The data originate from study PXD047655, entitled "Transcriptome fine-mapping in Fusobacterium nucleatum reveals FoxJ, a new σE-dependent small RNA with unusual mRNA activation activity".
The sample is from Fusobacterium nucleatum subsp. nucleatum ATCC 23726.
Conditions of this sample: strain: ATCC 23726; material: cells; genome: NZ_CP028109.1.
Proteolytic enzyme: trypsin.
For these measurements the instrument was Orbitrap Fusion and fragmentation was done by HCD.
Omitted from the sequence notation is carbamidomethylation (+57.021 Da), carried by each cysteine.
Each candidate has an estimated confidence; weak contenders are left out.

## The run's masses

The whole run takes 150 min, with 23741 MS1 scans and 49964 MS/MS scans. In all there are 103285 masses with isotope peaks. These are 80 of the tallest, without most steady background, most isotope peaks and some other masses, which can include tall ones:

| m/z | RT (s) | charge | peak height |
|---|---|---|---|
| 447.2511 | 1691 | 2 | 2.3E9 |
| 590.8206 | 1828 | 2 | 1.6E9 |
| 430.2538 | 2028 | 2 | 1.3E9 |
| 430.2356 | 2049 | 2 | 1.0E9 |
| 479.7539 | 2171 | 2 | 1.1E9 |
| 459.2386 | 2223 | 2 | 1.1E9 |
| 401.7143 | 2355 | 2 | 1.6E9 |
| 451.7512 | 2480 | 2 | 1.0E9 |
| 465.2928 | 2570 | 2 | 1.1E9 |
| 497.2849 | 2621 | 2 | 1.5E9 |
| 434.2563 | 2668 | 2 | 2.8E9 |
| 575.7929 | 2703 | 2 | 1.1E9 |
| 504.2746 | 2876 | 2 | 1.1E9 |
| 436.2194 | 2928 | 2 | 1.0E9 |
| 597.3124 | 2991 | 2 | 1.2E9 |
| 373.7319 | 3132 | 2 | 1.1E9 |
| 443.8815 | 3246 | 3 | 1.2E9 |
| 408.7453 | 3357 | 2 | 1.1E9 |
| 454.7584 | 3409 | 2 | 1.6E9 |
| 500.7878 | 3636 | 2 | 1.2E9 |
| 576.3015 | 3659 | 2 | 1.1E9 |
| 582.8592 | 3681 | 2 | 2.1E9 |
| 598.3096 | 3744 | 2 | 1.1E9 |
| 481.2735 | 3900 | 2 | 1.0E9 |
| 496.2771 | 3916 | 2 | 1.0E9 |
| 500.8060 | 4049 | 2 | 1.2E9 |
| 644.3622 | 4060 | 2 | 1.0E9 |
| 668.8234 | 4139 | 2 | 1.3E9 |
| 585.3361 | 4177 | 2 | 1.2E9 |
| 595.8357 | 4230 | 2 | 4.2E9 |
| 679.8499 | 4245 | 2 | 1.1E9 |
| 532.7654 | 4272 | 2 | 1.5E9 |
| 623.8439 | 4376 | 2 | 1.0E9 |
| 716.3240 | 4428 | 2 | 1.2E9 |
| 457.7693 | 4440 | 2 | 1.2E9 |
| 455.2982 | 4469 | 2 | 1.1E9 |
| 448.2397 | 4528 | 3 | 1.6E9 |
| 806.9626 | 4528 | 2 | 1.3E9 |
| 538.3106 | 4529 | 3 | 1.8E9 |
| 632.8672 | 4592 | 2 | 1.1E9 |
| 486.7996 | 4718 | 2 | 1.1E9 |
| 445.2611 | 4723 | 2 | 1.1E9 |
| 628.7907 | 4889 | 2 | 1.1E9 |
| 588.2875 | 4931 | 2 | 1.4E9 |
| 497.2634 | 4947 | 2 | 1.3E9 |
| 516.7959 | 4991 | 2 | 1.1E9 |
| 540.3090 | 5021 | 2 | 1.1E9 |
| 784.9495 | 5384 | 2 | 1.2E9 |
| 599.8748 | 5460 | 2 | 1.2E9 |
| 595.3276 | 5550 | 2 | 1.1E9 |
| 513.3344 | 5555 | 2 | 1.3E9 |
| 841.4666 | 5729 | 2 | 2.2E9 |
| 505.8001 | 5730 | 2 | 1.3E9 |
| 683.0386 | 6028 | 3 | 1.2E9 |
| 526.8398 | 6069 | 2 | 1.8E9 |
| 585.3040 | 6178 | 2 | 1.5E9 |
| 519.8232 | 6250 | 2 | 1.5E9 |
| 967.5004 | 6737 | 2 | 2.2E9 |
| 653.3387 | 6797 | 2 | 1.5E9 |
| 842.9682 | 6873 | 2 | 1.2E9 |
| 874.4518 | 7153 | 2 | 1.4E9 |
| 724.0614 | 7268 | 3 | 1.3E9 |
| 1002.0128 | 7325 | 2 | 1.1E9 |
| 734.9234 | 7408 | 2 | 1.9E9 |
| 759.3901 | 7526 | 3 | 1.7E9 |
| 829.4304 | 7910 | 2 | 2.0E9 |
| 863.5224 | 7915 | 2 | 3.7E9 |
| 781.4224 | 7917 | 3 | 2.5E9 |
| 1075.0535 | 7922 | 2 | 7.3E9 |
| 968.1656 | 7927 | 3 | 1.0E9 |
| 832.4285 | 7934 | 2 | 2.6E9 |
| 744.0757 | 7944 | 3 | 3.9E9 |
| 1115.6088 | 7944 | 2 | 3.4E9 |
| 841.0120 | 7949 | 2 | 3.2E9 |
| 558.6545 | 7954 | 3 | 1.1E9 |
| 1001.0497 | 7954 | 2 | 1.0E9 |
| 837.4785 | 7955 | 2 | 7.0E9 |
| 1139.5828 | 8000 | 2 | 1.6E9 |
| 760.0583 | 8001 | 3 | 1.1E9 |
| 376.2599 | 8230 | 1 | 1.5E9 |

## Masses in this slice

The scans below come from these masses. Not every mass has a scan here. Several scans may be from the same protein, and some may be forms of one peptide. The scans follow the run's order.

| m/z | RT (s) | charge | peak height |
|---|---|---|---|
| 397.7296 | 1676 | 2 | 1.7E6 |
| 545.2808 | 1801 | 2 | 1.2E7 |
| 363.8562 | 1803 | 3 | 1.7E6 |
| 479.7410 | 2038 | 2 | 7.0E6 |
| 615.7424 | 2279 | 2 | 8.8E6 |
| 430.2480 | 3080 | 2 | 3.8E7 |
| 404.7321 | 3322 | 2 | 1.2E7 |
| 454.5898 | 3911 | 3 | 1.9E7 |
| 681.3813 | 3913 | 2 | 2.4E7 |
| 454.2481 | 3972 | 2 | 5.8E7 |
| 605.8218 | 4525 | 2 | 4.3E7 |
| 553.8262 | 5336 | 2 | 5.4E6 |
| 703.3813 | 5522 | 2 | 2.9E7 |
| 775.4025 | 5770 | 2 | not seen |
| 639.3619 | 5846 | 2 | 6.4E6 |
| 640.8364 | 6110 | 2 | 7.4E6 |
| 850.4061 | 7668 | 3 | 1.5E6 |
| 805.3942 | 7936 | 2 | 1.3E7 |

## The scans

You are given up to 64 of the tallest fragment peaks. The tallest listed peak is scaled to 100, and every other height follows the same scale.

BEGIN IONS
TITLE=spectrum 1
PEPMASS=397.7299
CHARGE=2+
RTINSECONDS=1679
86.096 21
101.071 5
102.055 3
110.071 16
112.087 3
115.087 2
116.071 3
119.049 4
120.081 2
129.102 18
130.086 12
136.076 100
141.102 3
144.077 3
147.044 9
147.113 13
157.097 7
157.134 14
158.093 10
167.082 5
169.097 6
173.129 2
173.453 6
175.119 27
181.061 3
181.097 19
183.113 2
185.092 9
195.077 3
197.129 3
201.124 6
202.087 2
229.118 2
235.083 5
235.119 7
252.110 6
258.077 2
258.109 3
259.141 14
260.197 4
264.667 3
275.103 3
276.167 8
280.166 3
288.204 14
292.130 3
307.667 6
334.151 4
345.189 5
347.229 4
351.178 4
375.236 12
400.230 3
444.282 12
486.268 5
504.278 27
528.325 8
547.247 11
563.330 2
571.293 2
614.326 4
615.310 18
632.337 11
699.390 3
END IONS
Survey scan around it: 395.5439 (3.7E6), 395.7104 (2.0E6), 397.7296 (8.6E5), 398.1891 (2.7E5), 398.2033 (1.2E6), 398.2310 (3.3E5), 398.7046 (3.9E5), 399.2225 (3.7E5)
Ion assignments:
mz,ion
86.096,immonium L/I
110.071,immonium H
129.102,y1-H2O
130.086,y1-NH3
147.113,y1
260.197,y2
334.151,b3-NH3
347.229,y3
351.178,b3
444.282,y4
563.330,y5-H2O
Match: VNHPSLK
Certainty: 95%
Also possible: none close
Protein: Cys/Met metabolism PLP-dependent enzyme (HMPREF0397_2021, D5RFN6)

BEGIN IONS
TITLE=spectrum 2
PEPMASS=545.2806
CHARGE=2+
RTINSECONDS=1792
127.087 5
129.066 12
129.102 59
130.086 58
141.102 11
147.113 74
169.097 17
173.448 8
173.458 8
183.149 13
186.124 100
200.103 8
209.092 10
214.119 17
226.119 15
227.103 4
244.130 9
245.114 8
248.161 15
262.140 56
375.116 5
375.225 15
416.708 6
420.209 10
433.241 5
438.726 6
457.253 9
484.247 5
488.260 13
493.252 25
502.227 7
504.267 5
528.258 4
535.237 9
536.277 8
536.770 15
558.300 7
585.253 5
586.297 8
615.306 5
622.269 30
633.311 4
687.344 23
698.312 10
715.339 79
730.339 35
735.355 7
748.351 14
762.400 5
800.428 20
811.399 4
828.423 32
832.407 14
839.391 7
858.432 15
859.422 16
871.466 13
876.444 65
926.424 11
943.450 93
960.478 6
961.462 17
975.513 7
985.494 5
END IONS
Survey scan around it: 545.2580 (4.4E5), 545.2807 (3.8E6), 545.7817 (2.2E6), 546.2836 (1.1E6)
Ion assignments:
mz,ion
129.102,y1-H2O
130.086,y1-NH3
147.113,y1
186.124,a2
214.119,b2
244.130,y2-H2O
245.114,y2-NH3
262.140,y2
375.225,y3
438.726,y7^2
457.253,b4
488.260,y8^2
502.227,int. SREE
504.267,y4
536.277,parent-H2O^2
536.770,parent-NH3^2
558.300,a5
586.297,b5
615.306,y5-H2O
633.311,y5
687.344,a6
698.312,b6-NH3
715.339,b6
800.428,a7
811.399,b7-NH3
828.423,b7
858.432,y7-H2O
859.422,y7-NH3
876.444,y7
926.424,b8-NH3
943.450,b8
975.513,y8
Match: NVSREELDK
Certainty: 99%
Also possible: none close
Protein: Transcriptional repressor NrdR (nrdR, Q8R605)

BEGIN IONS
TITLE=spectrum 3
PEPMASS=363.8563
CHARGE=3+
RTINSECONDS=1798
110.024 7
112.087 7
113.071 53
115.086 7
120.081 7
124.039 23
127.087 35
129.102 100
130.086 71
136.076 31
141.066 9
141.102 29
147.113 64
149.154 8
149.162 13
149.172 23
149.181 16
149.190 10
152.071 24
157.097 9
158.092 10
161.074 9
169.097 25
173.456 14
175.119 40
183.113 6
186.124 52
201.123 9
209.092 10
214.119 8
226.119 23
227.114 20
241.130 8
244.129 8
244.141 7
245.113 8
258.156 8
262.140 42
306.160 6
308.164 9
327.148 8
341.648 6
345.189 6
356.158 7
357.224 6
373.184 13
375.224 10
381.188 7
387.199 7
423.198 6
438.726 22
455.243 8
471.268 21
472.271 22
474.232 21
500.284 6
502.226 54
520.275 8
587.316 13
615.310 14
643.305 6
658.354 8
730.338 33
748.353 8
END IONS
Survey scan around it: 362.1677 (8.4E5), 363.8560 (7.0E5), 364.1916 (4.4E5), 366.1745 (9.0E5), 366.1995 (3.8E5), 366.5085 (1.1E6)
Same neutral mass as scan 2, in a different charge state and at about the same time. Recurring here: that scan's b2, y1, y2, y3 and y7^2.
Ion assignments:
mz,ion
112.087,immonium R-NH3
129.102,y1-H2O
130.086,y1-NH3
147.113,y1
186.124,a2
214.119,b2
244.129,y2-H2O
245.113,y2-NH3
262.140,y2
373.184,int. SRE
375.224,y3
438.726,y7^2
502.226,int. SREE
Match: NVSREELDK
Certainty: 95%
Also possible: none close
Protein: Transcriptional repressor NrdR (nrdR, Q8R605)

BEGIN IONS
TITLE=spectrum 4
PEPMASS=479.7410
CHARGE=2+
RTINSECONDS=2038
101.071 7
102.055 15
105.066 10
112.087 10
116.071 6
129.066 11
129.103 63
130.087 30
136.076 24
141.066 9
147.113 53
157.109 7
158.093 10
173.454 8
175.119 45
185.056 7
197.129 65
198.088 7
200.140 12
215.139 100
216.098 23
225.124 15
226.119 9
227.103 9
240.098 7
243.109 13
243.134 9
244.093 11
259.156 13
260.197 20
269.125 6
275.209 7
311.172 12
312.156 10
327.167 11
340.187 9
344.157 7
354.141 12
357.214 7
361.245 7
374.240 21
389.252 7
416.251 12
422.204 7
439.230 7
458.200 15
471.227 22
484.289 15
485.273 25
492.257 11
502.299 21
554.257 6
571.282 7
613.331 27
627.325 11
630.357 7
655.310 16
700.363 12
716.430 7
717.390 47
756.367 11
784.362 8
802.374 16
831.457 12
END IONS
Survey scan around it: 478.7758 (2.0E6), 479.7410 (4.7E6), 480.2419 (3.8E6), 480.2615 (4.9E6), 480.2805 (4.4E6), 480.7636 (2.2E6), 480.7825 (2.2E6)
Ion assignments:
mz,ion
102.055,immonium E
112.087,immonium R-NH3
136.076,immonium Y
157.109,y1-H2O
158.093,y1-NH3
175.119,y1
471.227,parent-NH3^2
492.257,b4
756.367,a6
784.362,b6
802.374,y6
Match: RFSTYER
Certainty: 90%
Also possible: none close
Protein: Transcriptional repressor NrdR (nrdR, Q8R605)

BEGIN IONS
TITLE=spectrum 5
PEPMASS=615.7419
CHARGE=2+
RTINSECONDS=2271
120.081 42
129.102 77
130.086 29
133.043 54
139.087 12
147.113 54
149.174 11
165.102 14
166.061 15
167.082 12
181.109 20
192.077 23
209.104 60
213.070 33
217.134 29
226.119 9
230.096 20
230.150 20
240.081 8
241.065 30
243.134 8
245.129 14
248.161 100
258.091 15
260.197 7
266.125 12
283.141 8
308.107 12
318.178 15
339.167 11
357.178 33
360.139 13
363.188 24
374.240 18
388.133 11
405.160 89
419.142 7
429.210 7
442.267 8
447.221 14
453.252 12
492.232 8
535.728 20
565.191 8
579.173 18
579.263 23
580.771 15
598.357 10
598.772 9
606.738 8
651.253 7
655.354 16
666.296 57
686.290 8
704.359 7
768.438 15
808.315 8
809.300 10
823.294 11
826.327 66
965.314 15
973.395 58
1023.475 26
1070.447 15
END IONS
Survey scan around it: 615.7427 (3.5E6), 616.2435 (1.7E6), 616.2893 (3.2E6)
Ion assignments:
mz,ion
120.081,immonium F
129.102,y1-H2O
130.086,y1-NH3
133.043,a1
147.113,y1
217.134,int. PF-CO
230.096,a2
230.150,y2-H2O
240.081,b2-H2O
245.129,int. PF
248.161,y2
258.091,b2
308.107,int. FC
363.188,y3
405.160,b3
419.142,int. SSED
492.232,y4
535.728,y9^2
565.191,b4
579.263,y5
606.738,parent-H2O^2
666.296,y6
808.315,y7-H2O
809.300,y7-NH3
826.327,y7
965.314,b8-H2O
973.395,y8
1070.447,y9
Match: CPFCSSEDTK
Certainty: 99%
Also possible: none close
Protein: Transcriptional repressor NrdR (nrdR, Q8R605)
Apparently also in the isolation window: AHGFDSAVEGNK, charge 2, m/z 616.29; its peaks: b2 209.104, b3 266.125, y3 318.178, y4 447.221, b7 686.290, y7 704.359, y10 1023.475

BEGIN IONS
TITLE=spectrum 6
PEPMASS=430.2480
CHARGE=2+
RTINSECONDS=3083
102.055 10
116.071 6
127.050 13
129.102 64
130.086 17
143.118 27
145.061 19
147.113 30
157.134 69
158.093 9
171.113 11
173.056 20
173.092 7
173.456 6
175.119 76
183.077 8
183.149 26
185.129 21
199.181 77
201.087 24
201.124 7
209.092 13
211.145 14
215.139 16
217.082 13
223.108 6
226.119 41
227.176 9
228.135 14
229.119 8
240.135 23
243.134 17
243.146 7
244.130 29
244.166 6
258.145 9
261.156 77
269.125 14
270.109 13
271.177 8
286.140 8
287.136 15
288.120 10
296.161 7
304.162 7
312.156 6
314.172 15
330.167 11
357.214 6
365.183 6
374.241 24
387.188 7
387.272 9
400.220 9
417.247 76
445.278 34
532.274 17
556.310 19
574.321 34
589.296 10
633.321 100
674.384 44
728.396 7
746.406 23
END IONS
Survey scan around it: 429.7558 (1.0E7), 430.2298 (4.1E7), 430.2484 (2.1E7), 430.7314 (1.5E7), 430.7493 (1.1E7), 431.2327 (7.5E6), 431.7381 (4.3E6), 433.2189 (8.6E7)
Ion assignments:
mz,ion
102.055,immonium E
158.093,y1-NH3
175.119,y1
199.181,a2
227.176,b2
287.136,y2-NH3
304.162,y2
312.156,int. ITD-H2O
330.167,int. ITD
400.220,y3-NH3
417.247,y3
532.274,y4
633.321,y5
728.396,y6-H2O
746.406,y6
Match: IITDIER
Certainty: 99%
Also possible: none close
Protein: Transcriptional repressor NrdR (nrdR, Q8R605)
Apparently also in the isolation window: DGLEALNK, charge 2, m/z 430.23; its peaks: y1 147.113, b2 173.056, y2 261.156, b3 286.140, y3 374.241, y4 445.278, y5 574.321

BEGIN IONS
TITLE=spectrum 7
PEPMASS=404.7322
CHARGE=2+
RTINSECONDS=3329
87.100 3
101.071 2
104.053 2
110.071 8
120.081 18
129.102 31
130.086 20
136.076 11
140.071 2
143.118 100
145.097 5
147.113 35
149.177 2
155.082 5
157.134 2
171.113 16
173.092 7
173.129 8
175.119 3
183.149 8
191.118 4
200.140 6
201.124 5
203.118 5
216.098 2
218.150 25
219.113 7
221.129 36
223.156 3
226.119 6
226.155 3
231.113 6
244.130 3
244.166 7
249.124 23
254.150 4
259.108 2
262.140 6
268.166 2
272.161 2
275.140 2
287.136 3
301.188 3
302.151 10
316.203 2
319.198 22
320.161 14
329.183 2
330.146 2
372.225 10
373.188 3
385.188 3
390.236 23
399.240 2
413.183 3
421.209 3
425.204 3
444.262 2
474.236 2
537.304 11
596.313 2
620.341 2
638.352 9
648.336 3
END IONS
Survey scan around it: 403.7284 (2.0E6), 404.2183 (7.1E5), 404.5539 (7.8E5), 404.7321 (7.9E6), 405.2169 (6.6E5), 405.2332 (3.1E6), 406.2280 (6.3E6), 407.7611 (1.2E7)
Ion assignments:
mz,ion
120.081,immonium F
129.102,y1-H2O
130.086,y1-NH3
143.118,a2
145.097,int. AT-CO
147.113,y1
155.082,int. AT-H2O
171.113,b2
173.092,int. AT
191.118,int. FA-CO
200.140,y2-H2O
201.124,y2-NH3
218.150,y2
219.113,int. FA
221.129,int. TF-CO
226.119,int. ATA-H2O
231.113,int. TF-H2O
244.130,int. ATA
244.166,a3
249.124,int. TF
254.150,b3-H2O
272.161,b3
301.188,y3-H2O
302.151,int. TFA-H2O
319.198,y3
320.161,int. TFA
372.225,y4-H2O
390.236,y4
421.209,int. TFAT
537.304,y5
620.341,y6-H2O
638.352,y6
Match: GLTFATAK
Certainty: 99%
Also possible: none close
Protein: Transcriptional repressor NrdR (nrdR, Q8R605)

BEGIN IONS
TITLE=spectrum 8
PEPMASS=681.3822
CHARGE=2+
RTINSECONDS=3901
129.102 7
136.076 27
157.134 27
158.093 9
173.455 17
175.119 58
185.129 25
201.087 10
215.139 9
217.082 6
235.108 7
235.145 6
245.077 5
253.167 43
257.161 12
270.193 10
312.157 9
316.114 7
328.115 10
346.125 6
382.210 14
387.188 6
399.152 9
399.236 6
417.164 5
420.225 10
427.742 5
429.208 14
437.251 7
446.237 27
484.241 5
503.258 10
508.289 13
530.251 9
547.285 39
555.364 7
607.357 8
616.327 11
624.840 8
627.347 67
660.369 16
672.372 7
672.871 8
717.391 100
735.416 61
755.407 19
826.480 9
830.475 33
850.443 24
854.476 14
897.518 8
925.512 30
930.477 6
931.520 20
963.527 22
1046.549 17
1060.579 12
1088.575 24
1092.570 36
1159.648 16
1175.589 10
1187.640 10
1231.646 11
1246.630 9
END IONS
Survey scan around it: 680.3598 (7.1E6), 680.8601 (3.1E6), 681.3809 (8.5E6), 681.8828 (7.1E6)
Ion assignments:
mz,ion
136.076,immonium Y
158.093,y1-NH3
175.119,y1
235.108,int. AY
253.167,b2-NH3
257.161,y2-NH3
270.193,b2
382.210,b3-NH3
399.236,b3
420.225,y3-NH3
427.742,b7^2
437.251,y3
508.289,y4
607.357,y5
616.327,y10-NH3^2
624.840,y10^2
627.347,b5
672.372,parent-H2O^2
672.871,parent-NH3^2
735.416,y6
755.407,b6
826.480,a7
850.443,y7
854.476,b7
897.518,a8
925.512,b8
963.527,y8
1060.579,a9
1088.575,b9
1092.570,y9
1159.648,a10
1187.640,b10
1231.646,y10-NH3
Match: LRELDQVAYVR
Certainty: 99%
Also possible: none close
Protein: Transcriptional repressor NrdR (nrdR, Q8R605)
Apparently also in the isolation window: IAEDTLGITPSSR, charge 2, m/z 680.36; its peaks: b2 185.129, y4 446.237, y5 547.285, y6 660.369, y7 717.391, y8 830.475, y9 931.520, y10 1046.549, y11 1175.589, y12 1246.630

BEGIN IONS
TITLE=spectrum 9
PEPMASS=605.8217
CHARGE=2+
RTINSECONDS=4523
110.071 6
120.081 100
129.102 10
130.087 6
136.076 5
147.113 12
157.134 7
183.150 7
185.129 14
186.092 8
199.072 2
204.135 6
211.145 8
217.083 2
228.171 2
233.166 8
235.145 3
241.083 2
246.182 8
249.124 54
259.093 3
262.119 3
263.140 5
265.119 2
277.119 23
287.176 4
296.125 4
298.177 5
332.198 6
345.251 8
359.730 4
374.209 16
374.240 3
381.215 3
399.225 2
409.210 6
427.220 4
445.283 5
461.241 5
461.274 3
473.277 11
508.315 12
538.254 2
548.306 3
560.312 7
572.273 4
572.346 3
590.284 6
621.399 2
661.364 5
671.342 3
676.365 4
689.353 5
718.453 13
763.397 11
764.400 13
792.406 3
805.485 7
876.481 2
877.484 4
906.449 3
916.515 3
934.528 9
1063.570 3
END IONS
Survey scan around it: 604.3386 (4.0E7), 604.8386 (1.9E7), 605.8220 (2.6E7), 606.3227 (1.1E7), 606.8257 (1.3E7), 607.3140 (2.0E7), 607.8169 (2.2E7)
Ion assignments:
mz,ion
120.081,immonium F
129.102,y1-H2O
130.087,y1-NH3
136.076,immonium Y
147.113,y1
183.150,int. PI-CO
199.072,int. ES-H2O
211.145,int. PI
217.083,int. ES
228.171,y2-H2O
235.145,int. YV-CO
241.083,int. EE-H2O
246.182,y2
249.124,a2
259.093,int. EE
263.140,int. YV
277.119,b2
298.177,int. SPI
345.251,y3
359.730,y6^2
374.209,int. PIY
427.220,int. ESPI
461.241,int. SPIY
473.277,int. PIYV
508.315,y4
572.346,int. PIYVV
621.399,y5
718.453,y6
805.485,y7
916.515,y8-H2O
934.528,y8
1063.570,y9
Match: FEESPIYVVK
Certainty: 99%
Also possible: none close
Protein: Transcriptional repressor NrdR (nrdR, Q8R605)

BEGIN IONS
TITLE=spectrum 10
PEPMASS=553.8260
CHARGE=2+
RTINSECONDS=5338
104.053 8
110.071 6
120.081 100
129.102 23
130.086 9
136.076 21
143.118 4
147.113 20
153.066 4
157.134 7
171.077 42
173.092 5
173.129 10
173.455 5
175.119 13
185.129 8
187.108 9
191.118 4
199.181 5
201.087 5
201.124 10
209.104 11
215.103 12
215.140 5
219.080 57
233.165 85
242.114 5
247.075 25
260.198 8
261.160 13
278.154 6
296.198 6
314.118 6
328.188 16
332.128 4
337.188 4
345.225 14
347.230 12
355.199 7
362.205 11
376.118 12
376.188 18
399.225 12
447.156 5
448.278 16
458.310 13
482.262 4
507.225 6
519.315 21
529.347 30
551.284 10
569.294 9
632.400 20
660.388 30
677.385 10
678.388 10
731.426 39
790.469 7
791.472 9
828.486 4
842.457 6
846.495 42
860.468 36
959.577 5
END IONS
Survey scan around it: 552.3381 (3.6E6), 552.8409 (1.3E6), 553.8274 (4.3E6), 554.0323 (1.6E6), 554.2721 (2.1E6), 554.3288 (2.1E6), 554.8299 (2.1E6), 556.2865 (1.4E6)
Ion assignments:
mz,ion
120.081,immonium F
129.102,y1-H2O
130.086,y1-NH3
147.113,y1
233.165,a2
260.198,y2
261.160,b2
328.188,int. IDV
347.230,y3
376.188,b3
399.225,int. DVIA
448.278,y4
519.315,y5
632.400,y6
828.486,y8-H2O
846.495,y8
959.577,y9
Match: FIDVIATSIK
Certainty: 99%
Also possible: none close
Protein: Pyridine nucleotide-disulfide oxidoreductase (cdr, D5REX5)

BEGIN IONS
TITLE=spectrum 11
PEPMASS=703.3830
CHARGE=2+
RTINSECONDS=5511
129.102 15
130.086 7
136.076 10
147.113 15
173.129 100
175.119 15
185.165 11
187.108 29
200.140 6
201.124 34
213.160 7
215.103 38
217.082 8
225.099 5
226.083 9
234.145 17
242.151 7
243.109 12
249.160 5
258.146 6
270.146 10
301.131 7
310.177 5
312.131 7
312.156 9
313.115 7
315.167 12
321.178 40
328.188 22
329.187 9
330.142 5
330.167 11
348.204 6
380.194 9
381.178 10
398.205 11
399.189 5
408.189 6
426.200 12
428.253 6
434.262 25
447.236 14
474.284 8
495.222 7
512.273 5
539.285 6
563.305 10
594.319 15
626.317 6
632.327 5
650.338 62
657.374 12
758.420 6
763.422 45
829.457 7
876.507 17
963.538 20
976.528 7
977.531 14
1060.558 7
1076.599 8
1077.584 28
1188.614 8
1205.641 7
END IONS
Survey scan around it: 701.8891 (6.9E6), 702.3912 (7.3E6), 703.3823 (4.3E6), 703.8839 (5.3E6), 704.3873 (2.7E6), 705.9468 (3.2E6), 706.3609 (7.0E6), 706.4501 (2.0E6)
Ion assignments:
mz,ion
129.102,y1-H2O
130.086,y1-NH3
147.113,y1
173.129,a2
201.124,b2
217.082,int. SE
234.145,y2
242.151,int. LQ
243.109,int. QN
312.131,int. QNS-H2O
312.156,b3-NH3
315.167,int. NSL
321.178,y3
329.187,b3
330.142,int. QNS
330.167,int. ISE
426.200,b4-NH3
428.253,int. NSLI
434.262,y4
563.305,y5
594.319,y11-H2O^2
626.317,b6-NH3
632.327,y6-H2O
650.338,y6
763.422,y7
876.507,y8
963.538,y9
1060.558,y10-NH3
1077.584,y10
1188.614,y11-NH3
1205.641,y11
Match: SLQNSLISEISSK
Certainty: 99%
Also possible: none close
Protein: Transcriptional repressor NrdR (nrdR, Q8R605)
Apparently also in the isolation window: DVIVFATPLHYK, charge 2, m/z 701.89; its peaks: b2 215.103, y2 310.177, b3 328.188, y3 447.236, y5 657.374, y6 758.420, y7 829.457, y8 976.528

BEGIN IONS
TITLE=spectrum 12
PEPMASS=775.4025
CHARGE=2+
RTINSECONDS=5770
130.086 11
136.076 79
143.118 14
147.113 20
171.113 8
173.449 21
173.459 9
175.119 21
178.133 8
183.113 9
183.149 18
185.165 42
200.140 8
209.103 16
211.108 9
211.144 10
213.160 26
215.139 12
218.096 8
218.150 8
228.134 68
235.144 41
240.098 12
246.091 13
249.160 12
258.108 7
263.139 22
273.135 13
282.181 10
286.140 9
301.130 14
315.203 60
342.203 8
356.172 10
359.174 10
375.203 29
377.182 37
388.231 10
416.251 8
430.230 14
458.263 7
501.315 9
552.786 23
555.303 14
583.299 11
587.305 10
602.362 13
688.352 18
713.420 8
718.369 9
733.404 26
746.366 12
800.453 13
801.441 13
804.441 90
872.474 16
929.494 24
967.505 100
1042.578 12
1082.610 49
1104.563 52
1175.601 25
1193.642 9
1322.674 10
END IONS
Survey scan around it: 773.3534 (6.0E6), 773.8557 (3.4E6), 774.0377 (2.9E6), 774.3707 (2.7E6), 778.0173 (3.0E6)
Ion assignments:
mz,ion
136.076,immonium Y
143.118,int. LG-CO
171.113,int. LG
175.119,y1
200.140,a2
209.103,int. AH
211.108,b2-NH3
215.139,int. TL
228.134,b2
273.135,int. HY-CO
301.130,int. HY
356.172,int. FAH
375.203,b3
388.231,y4
501.315,y5
552.786,y10^2
555.303,a5
583.299,b5
602.362,y6
688.352,b13^2
718.369,a6
733.404,y7
746.366,b6
804.441,y8
967.505,y9
1104.563,y10
1175.601,y11
1322.674,y12
Match: LNFAHYAMTLGGVR
Certainty: 99%
Also possible: none close
Protein: Cys/Met metabolism PLP-dependent enzyme (HMPREF0397_2021, D5RFN6)

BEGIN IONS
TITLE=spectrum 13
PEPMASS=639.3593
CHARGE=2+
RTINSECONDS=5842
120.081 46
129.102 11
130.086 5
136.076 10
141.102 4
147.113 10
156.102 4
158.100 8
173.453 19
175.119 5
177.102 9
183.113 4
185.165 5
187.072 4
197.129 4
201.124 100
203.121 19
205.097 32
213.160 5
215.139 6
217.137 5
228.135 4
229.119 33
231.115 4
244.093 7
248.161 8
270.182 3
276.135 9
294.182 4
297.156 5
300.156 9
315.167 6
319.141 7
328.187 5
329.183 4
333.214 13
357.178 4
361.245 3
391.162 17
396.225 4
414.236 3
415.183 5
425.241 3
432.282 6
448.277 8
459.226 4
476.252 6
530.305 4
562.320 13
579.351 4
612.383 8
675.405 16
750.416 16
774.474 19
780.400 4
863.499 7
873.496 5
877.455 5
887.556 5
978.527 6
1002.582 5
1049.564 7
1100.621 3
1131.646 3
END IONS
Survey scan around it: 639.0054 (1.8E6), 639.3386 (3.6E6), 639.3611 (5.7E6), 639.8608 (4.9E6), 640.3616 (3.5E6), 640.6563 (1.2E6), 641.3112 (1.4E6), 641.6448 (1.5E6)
Ion assignments:
mz,ion
120.081,immonium F
129.102,y1-H2O
130.086,y1-NH3
147.113,y1
177.102,a2
205.097,b2
244.093,int. GAD
248.161,y2
276.135,b3
297.156,int. INS-H2O
315.167,int. INS
328.187,int. DIV
357.178,int. GADI
361.245,y3
391.162,b4
414.236,int. VINS
448.277,y4
562.320,y5
675.405,y6
774.474,y7
887.556,y8
1002.582,y9
Match: FGADIVINSLTK
Certainty: 99%
Also possible: none close
Protein: Cys/Met metabolism PLP-dependent enzyme (HMPREF0397_2021, D5RFN6)
Apparently also in the isolation window: DIADIGNFVSVK, charge 2, m/z 639.34; its peaks: b2 229.119, b3 300.156, y3 333.214, b4 415.183, y4 432.282, y5 579.351, y7 750.416, y8 863.499, y9 978.527, y10 1049.564

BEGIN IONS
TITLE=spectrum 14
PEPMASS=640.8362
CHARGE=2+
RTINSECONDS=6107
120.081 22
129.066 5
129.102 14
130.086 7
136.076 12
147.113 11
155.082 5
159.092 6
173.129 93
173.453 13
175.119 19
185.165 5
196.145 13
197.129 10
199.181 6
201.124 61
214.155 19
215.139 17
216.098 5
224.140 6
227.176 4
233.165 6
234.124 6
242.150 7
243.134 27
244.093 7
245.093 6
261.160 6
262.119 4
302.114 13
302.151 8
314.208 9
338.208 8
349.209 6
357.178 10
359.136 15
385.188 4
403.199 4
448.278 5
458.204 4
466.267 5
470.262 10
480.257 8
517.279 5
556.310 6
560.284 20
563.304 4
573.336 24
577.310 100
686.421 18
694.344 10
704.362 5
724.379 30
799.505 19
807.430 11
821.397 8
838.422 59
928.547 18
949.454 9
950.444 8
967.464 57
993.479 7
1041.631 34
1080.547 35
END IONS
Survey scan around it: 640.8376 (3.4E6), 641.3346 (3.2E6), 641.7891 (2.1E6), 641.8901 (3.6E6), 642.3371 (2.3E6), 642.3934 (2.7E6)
Ion assignments:
mz,ion
120.081,immonium F
155.082,int. PG
173.129,a2
175.119,y1
199.181,int. LL-CO
201.124,b2
215.139,int. LE-CO
216.098,int. EN-CO
227.176,int. LL
234.124,int. NF-CO
243.134,int. LE
244.093,int. EN
262.119,int. NF
302.151,int. FPG
314.208,b3
357.178,int. LEN
403.199,int. PGFT
470.262,int. LLEN
480.257,y4
560.284,y5-NH3
577.310,y5
704.362,b6
724.379,y6
821.397,y7-NH3
838.422,y7
949.454,y8-H2O
950.444,y8-NH3
967.464,y8
1080.547,y9
Match: SLLENFPGFTR
Certainty: 99%
Also possible: none close
Protein: Transcriptional regulator, PadR family (HMPREF0397_0766, D5RC31)

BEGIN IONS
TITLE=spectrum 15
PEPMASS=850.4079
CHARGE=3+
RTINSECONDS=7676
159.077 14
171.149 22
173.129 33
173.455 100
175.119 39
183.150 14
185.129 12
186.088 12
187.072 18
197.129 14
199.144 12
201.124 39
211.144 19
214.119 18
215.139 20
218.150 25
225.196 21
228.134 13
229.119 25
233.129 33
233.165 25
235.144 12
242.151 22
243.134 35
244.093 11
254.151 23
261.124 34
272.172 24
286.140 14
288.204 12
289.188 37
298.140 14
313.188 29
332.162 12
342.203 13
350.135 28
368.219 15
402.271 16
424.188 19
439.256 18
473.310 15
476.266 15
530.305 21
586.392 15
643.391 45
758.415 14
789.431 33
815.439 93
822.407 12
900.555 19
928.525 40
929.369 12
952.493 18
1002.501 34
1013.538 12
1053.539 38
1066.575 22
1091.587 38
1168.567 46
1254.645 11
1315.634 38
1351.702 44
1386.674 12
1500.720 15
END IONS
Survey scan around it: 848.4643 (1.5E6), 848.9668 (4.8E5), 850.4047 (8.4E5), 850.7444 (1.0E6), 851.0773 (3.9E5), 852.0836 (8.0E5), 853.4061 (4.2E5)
Ion assignments:
mz,ion
159.077,a2
175.119,y1
187.072,b2
286.140,int. IGD
342.203,int. DII
350.135,b3
424.188,int. PYY
530.305,y4
643.391,y5
758.415,y6
815.439,y7
928.525,y8
1091.587,y9
1254.645,y10
1351.702,y11
Match: GEYVSFANCGLPYYIGDIIQNR
Certainty: 99%
Also possible: none close
Protein: Pyridine nucleotide-disulfide oxidoreductase (cdr, D5REX5)

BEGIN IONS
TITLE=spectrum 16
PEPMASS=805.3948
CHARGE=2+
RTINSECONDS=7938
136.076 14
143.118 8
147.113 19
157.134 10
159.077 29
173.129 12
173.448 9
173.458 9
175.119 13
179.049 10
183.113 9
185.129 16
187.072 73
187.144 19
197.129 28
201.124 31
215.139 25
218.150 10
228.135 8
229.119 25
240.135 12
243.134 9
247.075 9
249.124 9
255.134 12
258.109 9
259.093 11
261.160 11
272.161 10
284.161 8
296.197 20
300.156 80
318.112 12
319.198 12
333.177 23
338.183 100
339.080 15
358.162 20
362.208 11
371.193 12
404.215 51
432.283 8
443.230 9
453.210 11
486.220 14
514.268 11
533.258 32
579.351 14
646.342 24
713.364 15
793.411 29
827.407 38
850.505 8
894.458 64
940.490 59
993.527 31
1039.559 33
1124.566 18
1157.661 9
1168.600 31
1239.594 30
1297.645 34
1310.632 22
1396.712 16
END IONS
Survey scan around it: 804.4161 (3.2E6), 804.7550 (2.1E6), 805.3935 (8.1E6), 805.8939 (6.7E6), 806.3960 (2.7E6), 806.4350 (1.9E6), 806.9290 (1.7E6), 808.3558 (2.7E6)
Ion assignments:
mz,ion
147.113,y1
157.134,int. AL-CO
159.077,a2
173.129,int. VT-CO
183.113,int. VT-H2O
185.129,int. AL
187.072,b2
201.124,int. VT
243.134,int. LE
247.075,int. DM
249.124,int. TF
258.109,int. EAG
261.160,int. FL
272.161,a3
300.156,b3
318.112,int. ADM
333.177,y3
362.208,int. TFL
371.193,b4
404.215,y4
486.220,b5
533.258,y5
646.342,y6
793.411,y7
894.458,y8
993.527,y9
1124.566,y10
1239.594,y11
1310.632,y12
Match: DALADMVTFLEAGEK
Certainty: 99%
Also possible: none close
Protein: Cys/Met metabolism PLP-dependent enzyme (HMPREF0397_2021, D5RFN6)
Apparently also in the isolation window: LTVEEVLNFLDYR, charge 2, m/z 805.93; its peaks: y1 175.119, b2 215.139, y2 338.183, y3 453.210, y5 713.364, y6 827.407, y7 940.490, y8 1039.559, y9 1168.600, y10 1297.645, y11 1396.712

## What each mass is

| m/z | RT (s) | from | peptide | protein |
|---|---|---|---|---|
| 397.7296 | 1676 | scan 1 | VNHPSLK | Cys/Met metabolism PLP-dependent enzyme (D5RFN6) |
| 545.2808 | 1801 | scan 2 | NVSREELDK | nrdR |
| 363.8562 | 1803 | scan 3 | NVSREELDK | nrdR |
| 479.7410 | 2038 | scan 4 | RFSTYER | nrdR |
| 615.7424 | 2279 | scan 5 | CPFCSSEDTK | nrdR |
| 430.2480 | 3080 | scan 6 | IITDIER | nrdR |
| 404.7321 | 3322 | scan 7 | GLTFATAK | nrdR |
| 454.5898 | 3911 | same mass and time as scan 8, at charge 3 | LRELDQVAYVR | nrdR |
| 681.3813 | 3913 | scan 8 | LRELDQVAYVR | nrdR |
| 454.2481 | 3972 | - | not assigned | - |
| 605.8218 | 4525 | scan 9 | FEESPIYVVK | nrdR |
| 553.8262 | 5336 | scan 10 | FIDVIATSIK | cdr |
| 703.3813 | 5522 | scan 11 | SLQNSLISEISSK | nrdR |
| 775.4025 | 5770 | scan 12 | LNFAHYAMTLGGVR | Cys/Met metabolism PLP-dependent enzyme (D5RFN6) |
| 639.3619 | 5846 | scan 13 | FGADIVINSLTK | Cys/Met metabolism PLP-dependent enzyme (D5RFN6) |
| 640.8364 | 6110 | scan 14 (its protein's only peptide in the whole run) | SLLENFPGFTR | Transcriptional regulator, PadR family (D5RC31) (rests on one peptide) |
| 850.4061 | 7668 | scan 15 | GEYVSFANCGLPYYIGDIIQNR | cdr |
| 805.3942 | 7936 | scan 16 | DALADMVTFLEAGEK | Cys/Met metabolism PLP-dependent enzyme (D5RFN6) |

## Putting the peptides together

- Scans 1, 12, 13 and 16: 4 peptides of Cys/Met metabolism PLP-dependent enzyme (HMPREF0397_2021, D5RFN6). These scans cover residues 64-78, 196-207, 283-289 and 329-342 of its 396 residues.
- Scans 2, 3, 4, 5, 6, 7, 8, 9 and 11: 8 peptides of Transcriptional repressor NrdR (nrdR, Q8R605). These scans cover residues 3-12, 36-52, 68-75, 77-105 and 115-125 of its 149 residues.
- Scans 10 and 15: 2 peptides of Pyridine nucleotide-disulfide oxidoreductase (cdr, D5REX5). These scans cover residues 35-56 and 402-411 of its 810 residues.